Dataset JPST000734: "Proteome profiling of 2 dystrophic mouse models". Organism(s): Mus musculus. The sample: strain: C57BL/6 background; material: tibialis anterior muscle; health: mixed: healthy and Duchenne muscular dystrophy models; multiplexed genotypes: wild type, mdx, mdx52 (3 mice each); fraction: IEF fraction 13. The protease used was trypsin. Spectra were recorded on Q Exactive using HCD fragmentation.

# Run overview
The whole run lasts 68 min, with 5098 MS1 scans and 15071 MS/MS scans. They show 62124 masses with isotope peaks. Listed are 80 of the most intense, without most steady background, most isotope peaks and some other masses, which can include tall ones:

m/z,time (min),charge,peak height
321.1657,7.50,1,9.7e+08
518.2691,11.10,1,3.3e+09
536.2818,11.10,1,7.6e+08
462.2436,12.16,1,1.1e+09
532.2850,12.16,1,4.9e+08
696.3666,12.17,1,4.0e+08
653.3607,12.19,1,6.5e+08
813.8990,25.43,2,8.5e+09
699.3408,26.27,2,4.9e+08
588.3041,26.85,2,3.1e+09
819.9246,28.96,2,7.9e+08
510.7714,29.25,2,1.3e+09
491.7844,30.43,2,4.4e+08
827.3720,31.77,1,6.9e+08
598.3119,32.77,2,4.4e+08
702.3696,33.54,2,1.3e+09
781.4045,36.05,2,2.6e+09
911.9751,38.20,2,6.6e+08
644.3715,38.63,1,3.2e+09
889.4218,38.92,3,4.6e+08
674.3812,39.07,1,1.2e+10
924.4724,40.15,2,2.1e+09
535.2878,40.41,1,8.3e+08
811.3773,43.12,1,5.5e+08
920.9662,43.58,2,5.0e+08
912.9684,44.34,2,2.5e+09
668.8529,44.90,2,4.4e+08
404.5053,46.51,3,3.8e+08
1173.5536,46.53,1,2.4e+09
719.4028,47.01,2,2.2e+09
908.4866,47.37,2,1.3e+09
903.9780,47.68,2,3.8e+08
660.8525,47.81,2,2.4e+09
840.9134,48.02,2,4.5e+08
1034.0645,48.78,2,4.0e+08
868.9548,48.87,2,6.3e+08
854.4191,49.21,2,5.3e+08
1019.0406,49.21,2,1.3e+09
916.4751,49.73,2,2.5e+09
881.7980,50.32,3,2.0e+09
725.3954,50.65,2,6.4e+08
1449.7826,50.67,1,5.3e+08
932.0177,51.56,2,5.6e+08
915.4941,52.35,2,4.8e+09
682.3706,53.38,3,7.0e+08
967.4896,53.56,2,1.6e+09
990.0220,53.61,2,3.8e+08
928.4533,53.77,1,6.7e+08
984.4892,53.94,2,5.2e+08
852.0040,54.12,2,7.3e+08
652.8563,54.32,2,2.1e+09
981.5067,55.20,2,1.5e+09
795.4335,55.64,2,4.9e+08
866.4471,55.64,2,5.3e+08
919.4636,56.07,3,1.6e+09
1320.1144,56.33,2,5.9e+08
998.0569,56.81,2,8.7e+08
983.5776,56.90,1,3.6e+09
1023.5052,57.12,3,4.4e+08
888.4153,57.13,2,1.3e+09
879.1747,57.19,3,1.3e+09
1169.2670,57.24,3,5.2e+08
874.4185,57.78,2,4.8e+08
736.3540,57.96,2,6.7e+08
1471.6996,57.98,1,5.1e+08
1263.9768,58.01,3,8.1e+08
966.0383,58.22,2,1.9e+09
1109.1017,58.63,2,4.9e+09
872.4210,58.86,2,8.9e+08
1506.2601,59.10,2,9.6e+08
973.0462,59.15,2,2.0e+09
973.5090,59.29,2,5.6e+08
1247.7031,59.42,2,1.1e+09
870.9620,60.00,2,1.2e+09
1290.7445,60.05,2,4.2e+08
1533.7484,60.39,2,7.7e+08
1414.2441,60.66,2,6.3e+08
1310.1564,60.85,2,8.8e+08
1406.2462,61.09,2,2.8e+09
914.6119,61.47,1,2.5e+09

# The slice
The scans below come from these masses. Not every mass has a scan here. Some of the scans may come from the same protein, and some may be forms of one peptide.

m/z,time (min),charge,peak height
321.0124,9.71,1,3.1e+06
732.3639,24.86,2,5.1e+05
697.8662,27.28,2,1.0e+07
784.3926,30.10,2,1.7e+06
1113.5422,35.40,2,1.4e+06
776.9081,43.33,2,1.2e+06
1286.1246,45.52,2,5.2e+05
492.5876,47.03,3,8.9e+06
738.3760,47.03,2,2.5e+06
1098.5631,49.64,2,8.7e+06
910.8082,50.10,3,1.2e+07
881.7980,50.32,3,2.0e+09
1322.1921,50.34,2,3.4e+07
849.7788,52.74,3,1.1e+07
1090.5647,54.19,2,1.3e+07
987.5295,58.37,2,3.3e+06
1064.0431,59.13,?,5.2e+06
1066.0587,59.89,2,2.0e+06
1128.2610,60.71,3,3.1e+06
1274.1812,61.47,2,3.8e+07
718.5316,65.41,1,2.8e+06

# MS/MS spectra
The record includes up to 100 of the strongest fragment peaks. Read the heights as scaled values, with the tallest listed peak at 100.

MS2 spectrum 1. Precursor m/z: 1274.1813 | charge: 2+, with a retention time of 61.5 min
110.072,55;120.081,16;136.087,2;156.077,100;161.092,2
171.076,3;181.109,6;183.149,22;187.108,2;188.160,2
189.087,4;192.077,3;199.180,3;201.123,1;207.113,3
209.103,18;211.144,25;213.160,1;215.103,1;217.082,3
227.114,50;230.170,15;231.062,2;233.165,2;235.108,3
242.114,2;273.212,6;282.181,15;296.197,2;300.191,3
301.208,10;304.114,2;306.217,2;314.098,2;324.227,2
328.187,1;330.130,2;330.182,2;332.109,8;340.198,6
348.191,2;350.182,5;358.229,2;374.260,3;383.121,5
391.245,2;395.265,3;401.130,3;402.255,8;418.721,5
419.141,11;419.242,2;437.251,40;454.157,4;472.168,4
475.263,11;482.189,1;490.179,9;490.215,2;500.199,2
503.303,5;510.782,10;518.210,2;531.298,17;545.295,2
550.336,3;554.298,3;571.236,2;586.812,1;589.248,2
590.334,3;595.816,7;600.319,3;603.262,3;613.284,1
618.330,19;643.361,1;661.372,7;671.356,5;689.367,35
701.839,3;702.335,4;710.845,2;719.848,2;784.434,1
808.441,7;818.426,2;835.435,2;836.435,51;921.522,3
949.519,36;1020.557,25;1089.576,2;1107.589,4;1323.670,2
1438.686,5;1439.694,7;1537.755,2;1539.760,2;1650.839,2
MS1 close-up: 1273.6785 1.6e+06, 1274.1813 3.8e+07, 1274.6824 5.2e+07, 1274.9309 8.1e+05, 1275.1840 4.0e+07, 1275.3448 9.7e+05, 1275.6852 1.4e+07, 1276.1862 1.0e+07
Candidate sequences:
* (+229.16)-ATESAFIASTDDVLISFLPLAH	0.99
Peaks accounted for:
110.072: H immonium
120.081: F immonium
156.077: y1+
161.092: int. ST-CO
171.076: int. ST-H2O
183.149: int. LP-CO
187.108: int. DV-CO
189.087: int. ST
201.123: int. IS
207.113: int. SF-CO
209.103: y2-H2O+
211.144: int. LP
213.160: int. VL
215.103: int. DV
217.082: int. ES
227.114: y2+
230.170: tag ion
231.062: int. DD
235.108: int. SF
273.212: a1+
282.181: int. PLA
301.208: b1+
304.114: int. STD
314.098: int. TDD-H2O
324.227: int. LPL
328.187: int. DVL
330.130: int. DDV
330.182: int. ISF-H2O
332.109: int. TDD
340.198: y3+
348.191: int. ISF
374.260: a2+
395.265: int. LPLA
402.255: b2+
419.141: int. STDD
419.242: y4-H2O+
437.251: y4+
503.303: a3+
531.298: b3+
550.336: y5+
590.334: a4+
600.319: b4-H2O+
618.330: b4+
661.372: a5+
671.356: b5-H2O+
689.367: b5+
784.434: y7+
808.441: a6+
818.426: b6-H2O+
836.435: b6+
921.522: a7+
949.519: b7+
1020.557: b8+
1089.576: b9-H2O+
1107.589: b9+
1323.670: b11+
1438.686: b12+
1439.694: b12+ iso1
1537.755: b13+
1650.839: b14+

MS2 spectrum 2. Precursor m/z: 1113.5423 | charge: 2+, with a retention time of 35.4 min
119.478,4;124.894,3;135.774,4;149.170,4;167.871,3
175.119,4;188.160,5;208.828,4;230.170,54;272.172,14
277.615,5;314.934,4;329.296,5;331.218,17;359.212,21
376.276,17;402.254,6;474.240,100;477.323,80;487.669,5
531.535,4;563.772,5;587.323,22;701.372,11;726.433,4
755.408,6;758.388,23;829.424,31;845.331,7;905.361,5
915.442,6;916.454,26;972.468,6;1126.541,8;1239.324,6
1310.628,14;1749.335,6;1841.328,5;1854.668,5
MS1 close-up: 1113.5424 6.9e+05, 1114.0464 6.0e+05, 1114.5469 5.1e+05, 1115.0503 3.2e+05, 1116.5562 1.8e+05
Candidate sequences:
* (+229.16)-EDLNGASPSPGGC(+57.02)YDTK(+229.16)	0.99
Peaks accounted for:
230.170: tag ion
331.218: a1+
359.212: b1+
376.276: y1+
474.240: b2+
477.323: y2+
563.772: y8++
587.323: b3+
701.372: b4+
755.408: y4+
758.388: b5+
829.424: b6+
915.442: y5+
916.454: b7+
972.468: y6+
1126.541: y8+
1310.628: y10+

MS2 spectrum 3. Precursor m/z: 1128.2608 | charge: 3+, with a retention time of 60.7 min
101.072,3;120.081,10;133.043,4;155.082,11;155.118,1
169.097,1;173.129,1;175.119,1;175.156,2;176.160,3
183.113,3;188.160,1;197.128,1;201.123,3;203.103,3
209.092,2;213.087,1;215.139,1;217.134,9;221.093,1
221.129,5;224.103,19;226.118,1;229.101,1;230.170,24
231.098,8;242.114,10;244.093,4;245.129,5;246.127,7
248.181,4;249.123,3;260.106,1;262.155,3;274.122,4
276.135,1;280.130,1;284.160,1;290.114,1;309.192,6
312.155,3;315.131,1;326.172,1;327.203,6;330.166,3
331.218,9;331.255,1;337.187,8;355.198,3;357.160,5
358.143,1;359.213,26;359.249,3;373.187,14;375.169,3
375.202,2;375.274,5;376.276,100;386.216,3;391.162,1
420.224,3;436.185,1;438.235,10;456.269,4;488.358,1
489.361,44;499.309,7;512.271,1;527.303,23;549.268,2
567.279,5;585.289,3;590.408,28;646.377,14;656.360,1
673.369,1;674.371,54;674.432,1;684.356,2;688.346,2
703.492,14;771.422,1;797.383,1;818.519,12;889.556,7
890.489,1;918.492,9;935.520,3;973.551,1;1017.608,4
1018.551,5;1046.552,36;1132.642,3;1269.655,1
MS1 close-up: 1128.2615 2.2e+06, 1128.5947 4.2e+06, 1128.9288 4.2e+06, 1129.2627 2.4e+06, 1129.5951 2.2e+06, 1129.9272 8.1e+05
Candidate sequences:
* (+229.16)-EPAFPFQPGSITEVC(+57.02)ITFDQADLTIK(+229.16)	0.99
Peaks accounted for:
101.072: Q immonium
120.081: F immonium
133.043: C(cam) immonium
155.082: int. PG
169.097: int. PA
173.129: int. SI-CO
183.113: int. SI-H2O
197.128: int. IT-H2O
201.123: int. SI
203.103: int. TE-CO
213.087: int. TE-H2O
215.139: int. IT
217.134: int. FP-CO
221.129: int. TF-CO
224.103: int. PGS-H2O
226.118: int. QP
230.170: tag ion
231.098: int. TE
242.114: int. PGS
244.093: int. DQ
245.129: int. FP
246.127: int. C(+57.02)I-CO
249.123: int. TF
260.106: int. VC(+57.02)
274.122: int. C(+57.02)I
276.135: int. FQ
312.155: int. TEV-H2O
315.131: int. DQA
330.166: int. TEV
331.218: a1+
355.198: int. PGSI
357.160: int. C(+57.02)IT-H2O
359.213: b1+
359.249: y1-NH3+
373.187: int. PFQ
375.169: int. C(+57.02)IT
376.276: y1+
391.162: int. FDQ
456.269: b2+
489.361: y2+
499.309: a3+
527.303: b3+
585.289: int. PGSITE
590.408: y3+
646.377: a4+
656.360: b4-H2O+
674.371: b4+
688.346: int. PAFPFQ
703.492: y4+
771.422: b5+
818.519: y5+
889.556: y6+
918.492: b6+
1017.608: y7+
1018.551: a7+
1046.552: b7+
1132.642: y8+
1269.655: b10-H2O+

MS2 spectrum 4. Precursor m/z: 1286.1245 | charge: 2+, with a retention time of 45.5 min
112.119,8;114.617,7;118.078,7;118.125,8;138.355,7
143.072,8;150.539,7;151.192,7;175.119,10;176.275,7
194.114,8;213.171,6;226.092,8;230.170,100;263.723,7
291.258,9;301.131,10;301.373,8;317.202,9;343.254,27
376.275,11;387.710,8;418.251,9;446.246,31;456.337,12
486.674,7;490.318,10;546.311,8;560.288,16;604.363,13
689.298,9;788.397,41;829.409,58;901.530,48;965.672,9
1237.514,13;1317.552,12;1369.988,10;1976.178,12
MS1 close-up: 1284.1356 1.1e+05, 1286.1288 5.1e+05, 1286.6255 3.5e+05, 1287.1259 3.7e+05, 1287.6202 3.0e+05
Candidate sequences:
* (+229.16)-SENLDC(+57.02)SSDSQAFPSLNNK(+229.16)	0.99
Peaks accounted for:
230.170: tag ion
317.202: b1+
376.275: y1+
418.251: a2+
446.246: b2+
490.318: y2+
560.288: b3+
604.363: y3+
788.397: b5+
901.530: y6+
1237.514: b9+

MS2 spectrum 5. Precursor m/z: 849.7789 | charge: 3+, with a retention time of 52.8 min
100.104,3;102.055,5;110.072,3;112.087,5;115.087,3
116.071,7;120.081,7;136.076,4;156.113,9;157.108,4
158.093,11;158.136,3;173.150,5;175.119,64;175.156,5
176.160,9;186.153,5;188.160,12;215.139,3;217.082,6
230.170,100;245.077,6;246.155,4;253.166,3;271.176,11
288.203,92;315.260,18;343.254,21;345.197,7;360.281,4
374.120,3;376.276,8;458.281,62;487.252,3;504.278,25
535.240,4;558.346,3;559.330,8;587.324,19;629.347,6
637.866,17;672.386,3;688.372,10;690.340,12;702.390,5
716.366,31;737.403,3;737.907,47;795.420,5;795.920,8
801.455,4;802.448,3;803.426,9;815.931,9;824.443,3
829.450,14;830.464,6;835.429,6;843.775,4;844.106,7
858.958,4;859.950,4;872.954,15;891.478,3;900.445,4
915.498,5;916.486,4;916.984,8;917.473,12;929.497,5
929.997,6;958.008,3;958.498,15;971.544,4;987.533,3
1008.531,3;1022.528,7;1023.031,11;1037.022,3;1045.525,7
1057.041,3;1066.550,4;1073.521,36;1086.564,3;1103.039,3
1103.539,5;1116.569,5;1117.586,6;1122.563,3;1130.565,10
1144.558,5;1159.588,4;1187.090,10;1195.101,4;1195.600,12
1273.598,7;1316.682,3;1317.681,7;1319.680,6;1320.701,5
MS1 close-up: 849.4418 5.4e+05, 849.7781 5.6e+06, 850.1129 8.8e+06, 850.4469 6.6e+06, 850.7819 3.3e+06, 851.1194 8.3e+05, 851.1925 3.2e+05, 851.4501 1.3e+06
Candidate sequences:
* (+229.16)-LDEELEDAEK(+229.16)NLGESEIR	0.99
Peaks accounted for:
102.055: E immonium
112.087: R-NH3 immonium
157.108: y1-H2O+
158.093: y1-NH3+
175.119: y1+
217.082: int. ES
230.170: tag ion
245.077: int. DE
271.176: y2-NH3+
288.203: y2+
315.260: a1+
343.254: b1+
374.120: int. DEE
458.281: b2+
487.252: y4-NH3+
504.278: y4+
558.346: int. AEK(+229.16)
559.330: a3+
587.324: b3+
637.866: y9++
672.386: int. AEK(+229.16)N
688.372: a4+
690.340: y6+
702.390: y10++
716.366: b4+
737.907: y11++
795.420: y12++
795.920: y12++ iso1
801.455: a5+
803.426: y7+
815.931: b10++
829.450: b5+
843.775: parent-H2O+++
844.106: parent-NH3+++
872.954: b11++
900.445: y8-NH3+
916.486: y14++
916.984: y14++ iso1
917.473: y8+
929.497: b12++
929.997: b12++ iso1
958.008: b13++
958.498: b6+
1022.528: b14++
1023.031: b14++ iso1
1037.022: y16-NH3++
1045.525: y16++
1057.041: b15-H2O++
1073.521: b7+
1103.039: y17++
1103.539: y17++ iso1
1116.569: a8+
1130.565: b16++
1144.558: b8+
1273.598: b9+

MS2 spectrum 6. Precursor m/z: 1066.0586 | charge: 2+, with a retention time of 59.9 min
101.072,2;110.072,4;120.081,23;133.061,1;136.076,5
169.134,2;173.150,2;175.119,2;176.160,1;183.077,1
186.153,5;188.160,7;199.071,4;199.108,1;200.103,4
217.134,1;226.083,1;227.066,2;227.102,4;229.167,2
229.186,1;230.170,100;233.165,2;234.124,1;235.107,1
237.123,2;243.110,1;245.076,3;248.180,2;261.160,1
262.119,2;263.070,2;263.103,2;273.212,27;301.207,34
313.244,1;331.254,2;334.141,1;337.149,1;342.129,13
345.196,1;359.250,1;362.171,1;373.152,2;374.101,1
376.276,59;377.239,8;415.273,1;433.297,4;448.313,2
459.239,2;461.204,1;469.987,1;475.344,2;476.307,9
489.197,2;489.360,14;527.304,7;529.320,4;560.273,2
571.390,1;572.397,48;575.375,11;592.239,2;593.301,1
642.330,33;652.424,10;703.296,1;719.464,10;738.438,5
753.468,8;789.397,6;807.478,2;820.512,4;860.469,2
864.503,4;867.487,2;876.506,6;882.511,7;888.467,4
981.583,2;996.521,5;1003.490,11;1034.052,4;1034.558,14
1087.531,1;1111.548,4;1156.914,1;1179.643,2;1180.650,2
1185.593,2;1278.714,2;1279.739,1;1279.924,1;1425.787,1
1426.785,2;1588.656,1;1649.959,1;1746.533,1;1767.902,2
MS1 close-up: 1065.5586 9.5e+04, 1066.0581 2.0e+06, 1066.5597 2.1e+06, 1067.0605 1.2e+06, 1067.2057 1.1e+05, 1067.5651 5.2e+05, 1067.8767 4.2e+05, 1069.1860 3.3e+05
Candidate sequences:
* (+229.16)-APEDFVDM(+15.99)VETYLK(+229.16)	0.99
Peaks accounted for:
120.081: F immonium
136.076: Y immonium
199.108: int. PE-CO
227.066: int. ED-H2O
227.102: int. PE
230.170: tag ion
235.107: int. DF-CO
245.076: int. ED
263.070: int. DM(+15.99)
263.103: int. DF
273.212: a1+
301.207: b1+
342.129: int. PED
359.250: y1-NH3+
362.171: int. DFV
376.276: y1+
461.204: int. VDM(+15.99)V
489.197: int. PEDF
489.360: y2+
527.304: b3+
642.330: b4+
652.424: y3+
703.296: int. PEDFVD
753.468: y4+
789.397: b5+
860.469: a6+
864.503: y5-H2O+
882.511: y5+
888.467: b6+
981.583: y6+
1003.490: b7+
1034.052: parent-CH4SO++
1179.643: y8-CH4SO+
1180.650: y8-CH4SO+ iso1
1185.593: b9-CH4SO+
1278.714: y9-CH4SO+
1425.787: y10-CH4SO+
1426.785: y10-CH4SO+ iso1

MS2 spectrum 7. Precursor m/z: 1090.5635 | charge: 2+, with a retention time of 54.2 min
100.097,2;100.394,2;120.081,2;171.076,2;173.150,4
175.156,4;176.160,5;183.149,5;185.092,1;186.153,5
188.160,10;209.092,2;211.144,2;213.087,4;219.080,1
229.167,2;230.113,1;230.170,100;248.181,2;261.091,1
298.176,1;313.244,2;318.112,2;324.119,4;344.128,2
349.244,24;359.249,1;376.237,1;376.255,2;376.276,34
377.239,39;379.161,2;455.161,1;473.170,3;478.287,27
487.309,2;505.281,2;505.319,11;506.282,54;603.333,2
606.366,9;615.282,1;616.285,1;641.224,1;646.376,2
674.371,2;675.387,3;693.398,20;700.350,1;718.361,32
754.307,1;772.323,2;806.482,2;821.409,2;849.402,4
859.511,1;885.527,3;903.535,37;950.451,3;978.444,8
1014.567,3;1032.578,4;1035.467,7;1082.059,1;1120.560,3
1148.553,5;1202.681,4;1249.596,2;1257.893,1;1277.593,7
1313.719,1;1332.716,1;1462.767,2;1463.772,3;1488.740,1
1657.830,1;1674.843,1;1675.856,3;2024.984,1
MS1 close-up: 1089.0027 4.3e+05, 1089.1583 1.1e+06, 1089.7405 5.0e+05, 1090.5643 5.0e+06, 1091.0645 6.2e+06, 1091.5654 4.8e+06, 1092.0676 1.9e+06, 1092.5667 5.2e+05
Candidate sequences:
* (+229.16)-FEPDMEGLEPISTEK(+229.16)	0.99
Peaks accounted for:
120.081: F immonium
183.149: int. PI-CO
185.092: int. PD-CO
211.144: int. PI
213.087: int. PD
230.170: tag ion
261.091: int. ME
298.176: int. PIS
318.112: int. MEG
344.128: int. PDM
349.244: a1+
359.249: y1-NH3+
376.276: y1+
377.239: b1+
473.170: int. EPDM
478.287: a2+
487.309: y2-H2O+
505.319: y2+
506.282: b2+
603.333: b3+
606.366: y3+
675.387: y4-H2O+
693.398: y4+
700.350: b4-H2O+
718.361: b4+
806.482: y5+
821.409: a5+
849.402: b5+
885.527: y6-H2O+
903.535: y6+
950.451: a6+
978.444: b6+
1014.567: y7-H2O+
1032.578: y7+
1035.467: b7+
1082.059: parent-NH3++
1120.560: a8+
1148.553: b8+
1202.681: y9+
1249.596: a9+
1277.593: b9+
1313.719: y10-H2O+
1462.767: y11+
1463.772: y11+ iso1
1674.843: y13+

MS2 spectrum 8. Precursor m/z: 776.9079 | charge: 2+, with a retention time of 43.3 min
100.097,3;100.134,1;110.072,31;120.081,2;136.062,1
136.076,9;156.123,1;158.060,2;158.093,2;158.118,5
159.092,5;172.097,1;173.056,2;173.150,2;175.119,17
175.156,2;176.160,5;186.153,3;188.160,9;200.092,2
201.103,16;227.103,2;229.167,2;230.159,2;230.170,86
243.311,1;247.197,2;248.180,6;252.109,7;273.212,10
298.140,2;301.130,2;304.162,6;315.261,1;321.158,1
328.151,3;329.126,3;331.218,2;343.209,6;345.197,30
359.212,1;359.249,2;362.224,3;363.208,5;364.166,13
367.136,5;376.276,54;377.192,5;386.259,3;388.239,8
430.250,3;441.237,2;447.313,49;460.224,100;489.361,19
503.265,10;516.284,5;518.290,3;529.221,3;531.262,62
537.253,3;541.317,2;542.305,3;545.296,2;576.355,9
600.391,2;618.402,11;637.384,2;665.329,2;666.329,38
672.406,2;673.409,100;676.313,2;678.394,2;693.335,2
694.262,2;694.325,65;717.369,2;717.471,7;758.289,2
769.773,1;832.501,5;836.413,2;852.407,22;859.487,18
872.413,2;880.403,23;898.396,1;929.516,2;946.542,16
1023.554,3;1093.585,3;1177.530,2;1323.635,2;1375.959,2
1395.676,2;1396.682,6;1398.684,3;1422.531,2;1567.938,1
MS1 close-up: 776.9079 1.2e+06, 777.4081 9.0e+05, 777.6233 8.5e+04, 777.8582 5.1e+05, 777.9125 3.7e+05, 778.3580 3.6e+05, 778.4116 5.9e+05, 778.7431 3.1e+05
Candidate sequences:
* (+229.16)-DDAYWPEAK(+229.16)	0.99
Peaks accounted for:
136.076: Y immonium
159.092: W immonium
227.103: int. PE
230.170: tag ion
298.140: int. PEA
345.197: b1+
359.249: y1-NH3+
376.276: y1+
430.250: y5++
447.313: y2+
460.224: b2+
503.265: a3+
531.262: b3+
576.355: y3+
666.329: a4+
673.409: y4+
676.313: b4-H2O+
694.325: b4+
852.407: a5+
859.487: y5+
880.403: b5+
1093.585: y7+
1177.530: b8+

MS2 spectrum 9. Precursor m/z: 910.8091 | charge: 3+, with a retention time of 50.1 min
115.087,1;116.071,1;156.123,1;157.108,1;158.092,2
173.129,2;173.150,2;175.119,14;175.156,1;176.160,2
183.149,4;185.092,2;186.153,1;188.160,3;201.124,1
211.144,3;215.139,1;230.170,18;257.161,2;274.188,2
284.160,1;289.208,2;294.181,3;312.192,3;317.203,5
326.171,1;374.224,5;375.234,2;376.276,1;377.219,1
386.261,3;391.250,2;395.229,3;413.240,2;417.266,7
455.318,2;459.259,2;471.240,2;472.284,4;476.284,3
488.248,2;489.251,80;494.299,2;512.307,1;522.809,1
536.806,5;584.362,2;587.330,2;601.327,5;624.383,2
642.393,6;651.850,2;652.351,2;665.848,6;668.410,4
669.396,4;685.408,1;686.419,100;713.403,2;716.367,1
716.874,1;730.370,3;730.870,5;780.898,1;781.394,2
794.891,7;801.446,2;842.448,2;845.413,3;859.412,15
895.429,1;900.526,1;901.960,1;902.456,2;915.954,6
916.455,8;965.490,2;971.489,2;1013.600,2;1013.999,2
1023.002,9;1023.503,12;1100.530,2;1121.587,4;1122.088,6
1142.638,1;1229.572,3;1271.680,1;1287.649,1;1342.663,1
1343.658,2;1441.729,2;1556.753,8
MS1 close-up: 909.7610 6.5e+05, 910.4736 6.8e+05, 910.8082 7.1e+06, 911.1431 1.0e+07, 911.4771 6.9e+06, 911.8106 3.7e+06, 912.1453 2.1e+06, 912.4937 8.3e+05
Candidate sequences:
* (+229.16)-SGDPK(+229.16)EEEEEELVDPLTTVR	0.99
Peaks accounted for:
157.108: y1-H2O+
158.092: y1-NH3+
173.129: int. TV-CO
175.119: y1+
183.149: int. PL-CO
201.124: int. TV
211.144: int. PL
215.139: int. LT
230.170: tag ion
257.161: y2-NH3+
274.188: y2+
289.208: a1+
294.181: int. PLT-H2O
312.192: int. PLT
317.203: b1+
326.171: int. DPL
374.224: b2+
375.234: y3+
413.240: int. PLTT
455.318: int. PK(+229.16)
459.259: y4-NH3+
471.240: b3-H2O+
472.284: b5++
476.284: y4+
489.251: b3+
512.307: int. PLTTV
536.806: b6++
584.362: int. PK(+229.16)E
601.327: b7++
665.848: b8++
668.410: y6-H2O+
669.396: y6-NH3+
686.419: y6+
713.403: int. PK(+229.16)EE
730.370: b9++
730.870: b9++ iso1
794.891: b10++
801.446: y7+
842.448: int. PK(+229.16)EEE
859.412: b11++
915.954: b12++
916.455: b12++ iso1
965.490: b13++
971.489: int. PK(+229.16)EEEE
1013.600: y9+
1013.999: b14-H2O++
1023.002: b14++
1023.503: b14++ iso1
1121.587: y17++
1122.088: y17++ iso1
1142.638: y10+
1271.680: y11+
1441.729: b9-H2O+

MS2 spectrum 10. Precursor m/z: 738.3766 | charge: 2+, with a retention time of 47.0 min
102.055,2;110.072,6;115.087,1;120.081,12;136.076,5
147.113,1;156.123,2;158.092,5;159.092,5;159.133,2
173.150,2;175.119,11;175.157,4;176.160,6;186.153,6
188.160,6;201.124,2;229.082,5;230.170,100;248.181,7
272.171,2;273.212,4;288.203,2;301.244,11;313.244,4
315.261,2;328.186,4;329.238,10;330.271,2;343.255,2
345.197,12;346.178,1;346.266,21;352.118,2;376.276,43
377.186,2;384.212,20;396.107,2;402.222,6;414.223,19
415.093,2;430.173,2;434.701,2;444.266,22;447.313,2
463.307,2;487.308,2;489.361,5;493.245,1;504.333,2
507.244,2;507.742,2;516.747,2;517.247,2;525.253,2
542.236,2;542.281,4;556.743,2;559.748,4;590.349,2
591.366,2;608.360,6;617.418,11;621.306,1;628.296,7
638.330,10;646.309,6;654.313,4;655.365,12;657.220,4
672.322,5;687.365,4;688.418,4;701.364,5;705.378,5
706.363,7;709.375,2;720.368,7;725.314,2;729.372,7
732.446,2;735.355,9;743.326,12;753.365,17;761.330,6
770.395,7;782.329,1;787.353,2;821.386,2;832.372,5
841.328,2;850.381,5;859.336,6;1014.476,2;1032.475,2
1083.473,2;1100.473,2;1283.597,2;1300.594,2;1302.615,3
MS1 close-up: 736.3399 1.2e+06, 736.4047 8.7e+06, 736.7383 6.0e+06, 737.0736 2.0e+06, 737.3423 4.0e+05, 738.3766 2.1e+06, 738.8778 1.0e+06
Candidate sequences:
* (+229.16)-VDFDDIQK(+229.16) and a calcium ion in place of two protons (+37.947 Da), position not fixed by the fragments	0.90
Peaks accounted for:
120.081: F immonium
230.170: tag ion
301.244: a1+
329.238: b1+
376.276: y1+
377.186: y4-NH3++
434.701: y5-NH3++
444.266: b2+
487.308: y2-NH3+
504.333: y2+
507.742: y6-H2O++
516.747: y6++
517.247: y6++ iso1
617.418: y3+
706.363: b4+
729.372: parent-H2O++
753.365: y4-NH3+
770.395: y4+
841.328: b5-H2O+
859.336: b5+
1014.476: y6-H2O+
1032.475: y6+
1100.473: b7+

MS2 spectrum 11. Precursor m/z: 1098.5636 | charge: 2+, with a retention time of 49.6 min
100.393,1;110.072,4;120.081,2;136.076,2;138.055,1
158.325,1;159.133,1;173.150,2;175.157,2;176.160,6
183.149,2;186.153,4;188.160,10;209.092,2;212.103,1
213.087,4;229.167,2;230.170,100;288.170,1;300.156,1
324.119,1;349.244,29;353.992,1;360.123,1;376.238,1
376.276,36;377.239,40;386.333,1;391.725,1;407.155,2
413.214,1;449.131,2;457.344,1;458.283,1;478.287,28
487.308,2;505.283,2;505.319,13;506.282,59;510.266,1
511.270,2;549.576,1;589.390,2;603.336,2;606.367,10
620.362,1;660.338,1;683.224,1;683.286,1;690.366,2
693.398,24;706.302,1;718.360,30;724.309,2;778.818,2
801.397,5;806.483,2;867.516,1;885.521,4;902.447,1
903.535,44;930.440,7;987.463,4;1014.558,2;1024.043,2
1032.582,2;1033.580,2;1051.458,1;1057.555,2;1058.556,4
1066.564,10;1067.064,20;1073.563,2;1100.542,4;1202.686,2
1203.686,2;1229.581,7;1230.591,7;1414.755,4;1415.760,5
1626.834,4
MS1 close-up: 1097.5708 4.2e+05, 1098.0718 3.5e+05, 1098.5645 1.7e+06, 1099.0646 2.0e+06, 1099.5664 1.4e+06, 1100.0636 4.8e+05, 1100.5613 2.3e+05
Against scan 7, this peptide measures about 16.00 Da heavier. Recurring here: that scan's y1+, y2+, y3+, y4+, y5+, y6+, y7+ and y9+. Shifted by that mass: scan 7's b7+ to 1051.458.
Candidate sequences:
* (+229.16)-FEPDM(+15.99)EGLEPISTEK(+229.16)	0.99
Peaks accounted for:
120.081: F immonium
213.087: int. PD
230.170: tag ion
300.156: int. EGL
349.244: a1+
360.123: int. PDM(+15.99)
376.276: y1+
377.239: b1+
449.131: int. DM(+15.99)EG
478.287: a2+
487.308: y2-H2O+
505.319: y2+
506.282: b2+
603.336: b3+
606.367: y3+
690.366: a4+
693.398: y4+
718.360: b4+
801.397: b5-CH4SO+
806.483: y5+
885.521: y6-H2O+
903.535: y6+
930.440: b6-CH4SO+
987.463: b7-CH4SO+
1014.558: y7-H2O+
1032.582: y7+
1033.580: y7+ iso1
1051.458: b7+
1066.564: parent-CH4SO++
1067.064: parent-CH4SO++ iso1
1100.542: b8-CH4SO+
1202.686: y9+
1203.686: y9+ iso1
1414.755: y11-CH4SO+
1415.760: y11-CH4SO+ iso1
1626.834: y13-CH4SO+

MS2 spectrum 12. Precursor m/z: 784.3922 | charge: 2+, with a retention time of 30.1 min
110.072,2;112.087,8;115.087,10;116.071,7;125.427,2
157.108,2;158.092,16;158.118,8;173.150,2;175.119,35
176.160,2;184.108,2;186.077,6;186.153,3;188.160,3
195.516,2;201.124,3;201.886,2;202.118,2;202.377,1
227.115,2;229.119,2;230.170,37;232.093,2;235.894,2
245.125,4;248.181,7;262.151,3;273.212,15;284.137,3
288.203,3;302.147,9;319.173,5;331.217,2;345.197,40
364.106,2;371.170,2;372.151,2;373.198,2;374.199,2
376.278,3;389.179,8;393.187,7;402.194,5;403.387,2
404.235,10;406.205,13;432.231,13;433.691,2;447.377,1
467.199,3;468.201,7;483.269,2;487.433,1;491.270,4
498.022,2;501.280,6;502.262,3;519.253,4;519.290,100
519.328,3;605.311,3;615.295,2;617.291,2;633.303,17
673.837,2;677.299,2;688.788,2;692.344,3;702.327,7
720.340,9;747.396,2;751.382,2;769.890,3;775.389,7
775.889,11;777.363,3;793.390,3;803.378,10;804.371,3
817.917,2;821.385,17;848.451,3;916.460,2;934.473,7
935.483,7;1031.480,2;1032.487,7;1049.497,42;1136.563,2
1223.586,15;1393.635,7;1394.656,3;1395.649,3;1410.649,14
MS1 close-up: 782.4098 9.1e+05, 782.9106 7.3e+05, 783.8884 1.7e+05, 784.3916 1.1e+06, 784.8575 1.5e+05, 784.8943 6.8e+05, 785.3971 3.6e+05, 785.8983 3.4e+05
Candidate sequences:
* (+229.16)-DSSNSTLDLSGSR	0.99
Peaks accounted for:
112.087: R-NH3 immonium
157.108: y1-H2O+
158.092: y1-NH3+
175.119: y1+
201.124: int. LS
229.119: int. LD
230.170: tag ion
232.093: int. SGS
245.125: y2-NH3+
262.151: y2+
302.147: y3-NH3+
319.173: y3+
345.197: b1+
374.199: y7++
389.179: y4-NH3+
404.235: a2+
406.205: y4+
432.231: b2+
491.270: a3+
501.280: y5-H2O+
502.262: y5-NH3+
519.290: y5+
605.311: a4+
615.295: b4-H2O+
617.291: y6-NH3+
633.303: b4+
692.344: a5+
702.327: b5-H2O+
720.340: b5+
747.396: y7+
775.389: parent-H2O++
775.889: parent-NH3++
793.390: a6+
803.378: b6-H2O+
821.385: b6+
848.451: y8+
916.460: b7-H2O+
934.473: b7+
935.483: y9+
1031.480: b8-H2O+
1049.497: b8+
1136.563: y11+
1223.586: y12+

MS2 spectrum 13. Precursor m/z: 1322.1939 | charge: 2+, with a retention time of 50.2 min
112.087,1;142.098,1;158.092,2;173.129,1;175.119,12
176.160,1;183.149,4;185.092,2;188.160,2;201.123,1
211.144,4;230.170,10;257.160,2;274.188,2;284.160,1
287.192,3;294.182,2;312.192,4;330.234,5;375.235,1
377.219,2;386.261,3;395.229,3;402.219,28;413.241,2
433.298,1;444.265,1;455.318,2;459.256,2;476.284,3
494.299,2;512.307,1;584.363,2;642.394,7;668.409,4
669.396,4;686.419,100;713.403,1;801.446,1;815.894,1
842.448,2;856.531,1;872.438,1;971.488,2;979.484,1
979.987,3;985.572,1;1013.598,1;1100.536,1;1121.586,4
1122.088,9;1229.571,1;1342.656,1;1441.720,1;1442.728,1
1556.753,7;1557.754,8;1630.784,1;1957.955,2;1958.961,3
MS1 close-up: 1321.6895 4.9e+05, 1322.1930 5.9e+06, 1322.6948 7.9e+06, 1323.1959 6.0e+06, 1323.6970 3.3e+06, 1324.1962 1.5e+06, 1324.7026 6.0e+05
Against scan 9, this peptide measures about 87.03 Da lighter. Recurring here: that scan's y1+, y2+, y3+, y4+, y6+, y7+, y9+ and y17++. Moved by the same mass, divided by the ion's charge: that scan's b2+ to 287.192 (b1+ here), b3+ to 402.219 (b2+ here), b11++ to 815.894 (b10++ here), b12++ to 872.438 (b11++ here), b14++ to 979.484 (b13++ here).
Candidate sequences:
* (+229.16)-GDPK(+229.16)EEEEEELVDPLTTVR	0.99
Peaks accounted for:
112.087: R-NH3 immonium
158.092: y1-NH3+
173.129: int. TV-CO
175.119: y1+
183.149: int. PL-CO
201.123: int. TV
211.144: int. PL
230.170: tag ion
257.160: y2-NH3+
274.188: y2+
287.192: b1+
294.182: int. PLT-H2O
312.192: int. PLT
375.235: y3+
402.219: b2+
413.241: int. PLTT
455.318: int. PK(+229.16)
459.256: y4-NH3+
476.284: y4+
512.307: int. PLTTV
584.363: int. PK(+229.16)E
668.409: y6-H2O+
669.396: y6-NH3+
686.419: y6+
713.403: int. PK(+229.16)EE
801.446: y7+
815.894: b10++
842.448: int. PK(+229.16)EEE
856.531: b4+
872.438: b11++
971.488: int. PK(+229.16)EEEE
979.484: b13++
979.987: b13++ iso1
985.572: b5+
1013.598: y9+
1121.586: y17++
1122.088: y17++ iso1
1630.784: b10+
1957.955: b13+
1958.961: b13+ iso1

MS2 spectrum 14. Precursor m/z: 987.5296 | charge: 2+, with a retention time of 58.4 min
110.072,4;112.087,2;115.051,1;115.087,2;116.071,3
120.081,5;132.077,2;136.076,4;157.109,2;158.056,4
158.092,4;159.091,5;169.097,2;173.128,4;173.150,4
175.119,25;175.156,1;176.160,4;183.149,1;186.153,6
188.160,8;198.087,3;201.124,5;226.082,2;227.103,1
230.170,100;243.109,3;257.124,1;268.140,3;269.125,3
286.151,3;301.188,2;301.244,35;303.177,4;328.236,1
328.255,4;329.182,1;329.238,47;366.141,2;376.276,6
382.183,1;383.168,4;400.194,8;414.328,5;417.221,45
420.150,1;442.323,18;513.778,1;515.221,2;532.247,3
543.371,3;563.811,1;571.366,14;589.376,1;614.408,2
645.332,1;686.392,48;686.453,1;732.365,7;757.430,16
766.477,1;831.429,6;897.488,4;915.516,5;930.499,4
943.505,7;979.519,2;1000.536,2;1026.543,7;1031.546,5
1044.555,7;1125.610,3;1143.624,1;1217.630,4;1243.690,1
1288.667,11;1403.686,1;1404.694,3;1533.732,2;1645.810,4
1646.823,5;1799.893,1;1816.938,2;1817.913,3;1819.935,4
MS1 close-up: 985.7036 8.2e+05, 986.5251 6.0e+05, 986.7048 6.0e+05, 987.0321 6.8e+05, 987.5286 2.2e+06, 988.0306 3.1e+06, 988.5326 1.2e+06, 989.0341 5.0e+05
Candidate sequences:
* (+229.16)-VLEDAWTVVSLDNQR	0.99
Peaks accounted for:
112.087: R-NH3 immonium
157.109: y1-H2O+
158.092: y1-NH3+
159.091: W immonium
173.128: int. TV-CO
175.119: y1+
201.124: int. TV
230.170: tag ion
243.109: int. NQ
286.151: y2-NH3+
301.244: a1+
303.177: y2+
329.238: b1+
400.194: y3-NH3+
414.328: a2+
417.221: y3+
442.323: b2+
515.221: y4-NH3+
532.247: y4+
543.371: a3+
571.366: b3+
645.332: y5+
686.392: b4+
732.365: y6+
757.430: b5+
831.429: y7+
915.516: a6+
930.499: y8+
943.505: b6+
1026.543: b7-H2O+
1031.546: y9+
1044.555: b7+
1125.610: b8-H2O+
1143.624: b8+
1217.630: y10+
1288.667: y11+
1403.686: y12+
1645.810: y14+
1646.823: y14+ iso1

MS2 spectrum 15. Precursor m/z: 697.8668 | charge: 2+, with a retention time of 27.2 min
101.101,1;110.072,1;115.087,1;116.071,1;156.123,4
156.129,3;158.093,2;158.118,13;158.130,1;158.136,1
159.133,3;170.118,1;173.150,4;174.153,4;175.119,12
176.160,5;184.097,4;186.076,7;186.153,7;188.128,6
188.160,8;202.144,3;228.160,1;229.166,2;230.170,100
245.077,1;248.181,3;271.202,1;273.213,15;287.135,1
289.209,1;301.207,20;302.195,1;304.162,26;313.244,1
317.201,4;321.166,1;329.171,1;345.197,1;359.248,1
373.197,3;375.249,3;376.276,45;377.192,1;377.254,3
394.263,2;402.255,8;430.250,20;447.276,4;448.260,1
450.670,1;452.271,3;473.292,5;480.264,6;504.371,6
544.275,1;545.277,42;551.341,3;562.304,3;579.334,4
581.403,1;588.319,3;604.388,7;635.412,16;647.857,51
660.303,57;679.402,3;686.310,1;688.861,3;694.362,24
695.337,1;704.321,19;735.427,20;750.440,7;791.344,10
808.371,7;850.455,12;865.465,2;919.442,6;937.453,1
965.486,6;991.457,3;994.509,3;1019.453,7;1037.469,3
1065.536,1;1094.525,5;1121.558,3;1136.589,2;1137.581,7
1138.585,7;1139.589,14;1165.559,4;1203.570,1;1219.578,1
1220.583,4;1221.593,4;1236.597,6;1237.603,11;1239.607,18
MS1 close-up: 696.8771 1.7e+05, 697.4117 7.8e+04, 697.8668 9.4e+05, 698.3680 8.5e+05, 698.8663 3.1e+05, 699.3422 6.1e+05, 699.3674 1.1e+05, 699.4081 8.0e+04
Candidate sequences:
* (+229.16)-AEDDMK(+100.02)K(+229.16)	0.90
Peaks accounted for:
230.170: tag ion
273.213: a1+
301.207: b1+
359.248: y1-NH3+
376.276: y1+
402.255: a2+
430.250: b2+
545.277: b3+
604.388: y2+
660.303: b4+
688.861: parent-H2O++
735.427: y3+
791.344: b5+
850.455: y4+
965.486: y5+
991.457: a6+
1019.453: b6+
1094.525: y6+

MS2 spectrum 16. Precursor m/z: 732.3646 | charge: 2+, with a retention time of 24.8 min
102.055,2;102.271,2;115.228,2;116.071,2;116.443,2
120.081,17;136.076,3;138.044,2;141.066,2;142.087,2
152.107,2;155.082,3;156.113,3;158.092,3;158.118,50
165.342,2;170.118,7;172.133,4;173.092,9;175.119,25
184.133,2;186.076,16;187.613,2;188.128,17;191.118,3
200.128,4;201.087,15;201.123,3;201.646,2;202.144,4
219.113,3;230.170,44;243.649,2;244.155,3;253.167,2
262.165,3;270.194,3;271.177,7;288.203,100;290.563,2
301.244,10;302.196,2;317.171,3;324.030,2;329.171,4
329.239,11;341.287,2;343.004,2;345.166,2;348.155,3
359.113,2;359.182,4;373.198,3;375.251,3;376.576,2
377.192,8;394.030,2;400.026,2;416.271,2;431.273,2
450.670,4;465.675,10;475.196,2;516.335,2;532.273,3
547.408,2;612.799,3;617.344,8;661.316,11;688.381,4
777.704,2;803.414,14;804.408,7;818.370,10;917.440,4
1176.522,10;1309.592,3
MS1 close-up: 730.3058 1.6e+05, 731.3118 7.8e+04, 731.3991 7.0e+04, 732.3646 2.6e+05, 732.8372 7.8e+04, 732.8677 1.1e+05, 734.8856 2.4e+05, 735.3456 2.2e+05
Candidate sequences:
* (+229.16)-VSSNADEEDIR	0.99
Peaks accounted for:
102.055: E immonium
158.092: y1-NH3+
175.119: y1+
230.170: tag ion
270.194: y2-H2O+
271.177: y2-NH3+
288.203: y2+
301.244: a1+
329.239: b1+
416.271: b2+
532.273: y4+
617.344: b4+
661.316: y5+
688.381: b5+
803.414: b6+
1176.522: b9+

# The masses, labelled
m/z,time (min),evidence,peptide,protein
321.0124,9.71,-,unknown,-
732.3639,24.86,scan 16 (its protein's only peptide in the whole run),(+229.16)-VSSNADEEDIR,Idh3g (rests on one peptide)
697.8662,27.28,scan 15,(+229.16)-AEDDMK(+100.02)K(+229.16),Tnnt3
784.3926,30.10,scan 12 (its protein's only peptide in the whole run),(+229.16)-DSSNSTLDLSGSR,Zmynd8 (rests on one peptide)
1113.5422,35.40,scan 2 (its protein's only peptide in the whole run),(+229.16)-EDLNGASPSPGGC(+57.02)YDTK(+229.16),Plbd1 (rests on one peptide)
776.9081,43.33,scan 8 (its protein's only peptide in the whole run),(+229.16)-DDAYWPEAK(+229.16),Safb (rests on one peptide)
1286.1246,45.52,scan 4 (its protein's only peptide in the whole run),(+229.16)-SENLDC(+57.02)SSDSQAFPSLNNK(+229.16),Tmem87b (rests on one peptide)
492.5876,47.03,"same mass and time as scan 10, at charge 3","(+229.16)-VDFDDIQK(+229.16), carrying a calcium ion in place of two protons (+37.947 Da) at an undetermined site",Tnnt3
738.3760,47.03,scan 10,"(+229.16)-VDFDDIQK(+229.16), carrying a calcium ion in place of two protons (+37.947 Da) at an undetermined site",Tnnt3
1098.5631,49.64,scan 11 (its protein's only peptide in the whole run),(+229.16)-FEPDM(+15.99)EGLEPISTEK(+229.16),Cmya5 (rests on one peptide)
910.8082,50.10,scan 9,(+229.16)-SGDPK(+229.16)EEEEEELVDPLTTVR,Uqcrh
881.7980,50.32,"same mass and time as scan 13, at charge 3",(+229.16)-GDPK(+229.16)EEEEEELVDPLTTVR,Uqcrh
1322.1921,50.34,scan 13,(+229.16)-GDPK(+229.16)EEEEEELVDPLTTVR,Uqcrh
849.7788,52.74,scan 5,(+229.16)-LDEELEDAEK(+229.16)NLGESEIR,Psmd6
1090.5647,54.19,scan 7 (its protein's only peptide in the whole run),(+229.16)-FEPDMEGLEPISTEK(+229.16),Cmya5 (rests on one peptide)
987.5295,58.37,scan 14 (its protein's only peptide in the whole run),(+229.16)-VLEDAWTVVSLDNQR,Metap1d (rests on one peptide)
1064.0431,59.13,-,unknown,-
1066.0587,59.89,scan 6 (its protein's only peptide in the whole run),(+229.16)-APEDFVDM(+15.99)VETYLK(+229.16),Gtpbp8 (rests on one peptide)
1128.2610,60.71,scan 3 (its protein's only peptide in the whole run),(+229.16)-EPAFPFQPGSITEVC(+57.02)ITFDQADLTIK(+229.16),Lgals1 (rests on one peptide)
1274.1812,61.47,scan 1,(+229.16)-ATESAFIASTDDVLISFLPLAH,Acsl1
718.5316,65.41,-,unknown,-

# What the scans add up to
- Scans 9 and 13: 2 peptides of Cytochrome b-c1 complex subunit 6, mitochondrial (Uqcrh, P99028). These scans cover residues 13-32 of its 89 residues.
- Scans 10 and 15: 2 peptides of Troponin T, fast skeletal muscle (Tnnt3, Q9QZ47). These scans cover residues 68-75 and 151-157 of its 272 residues.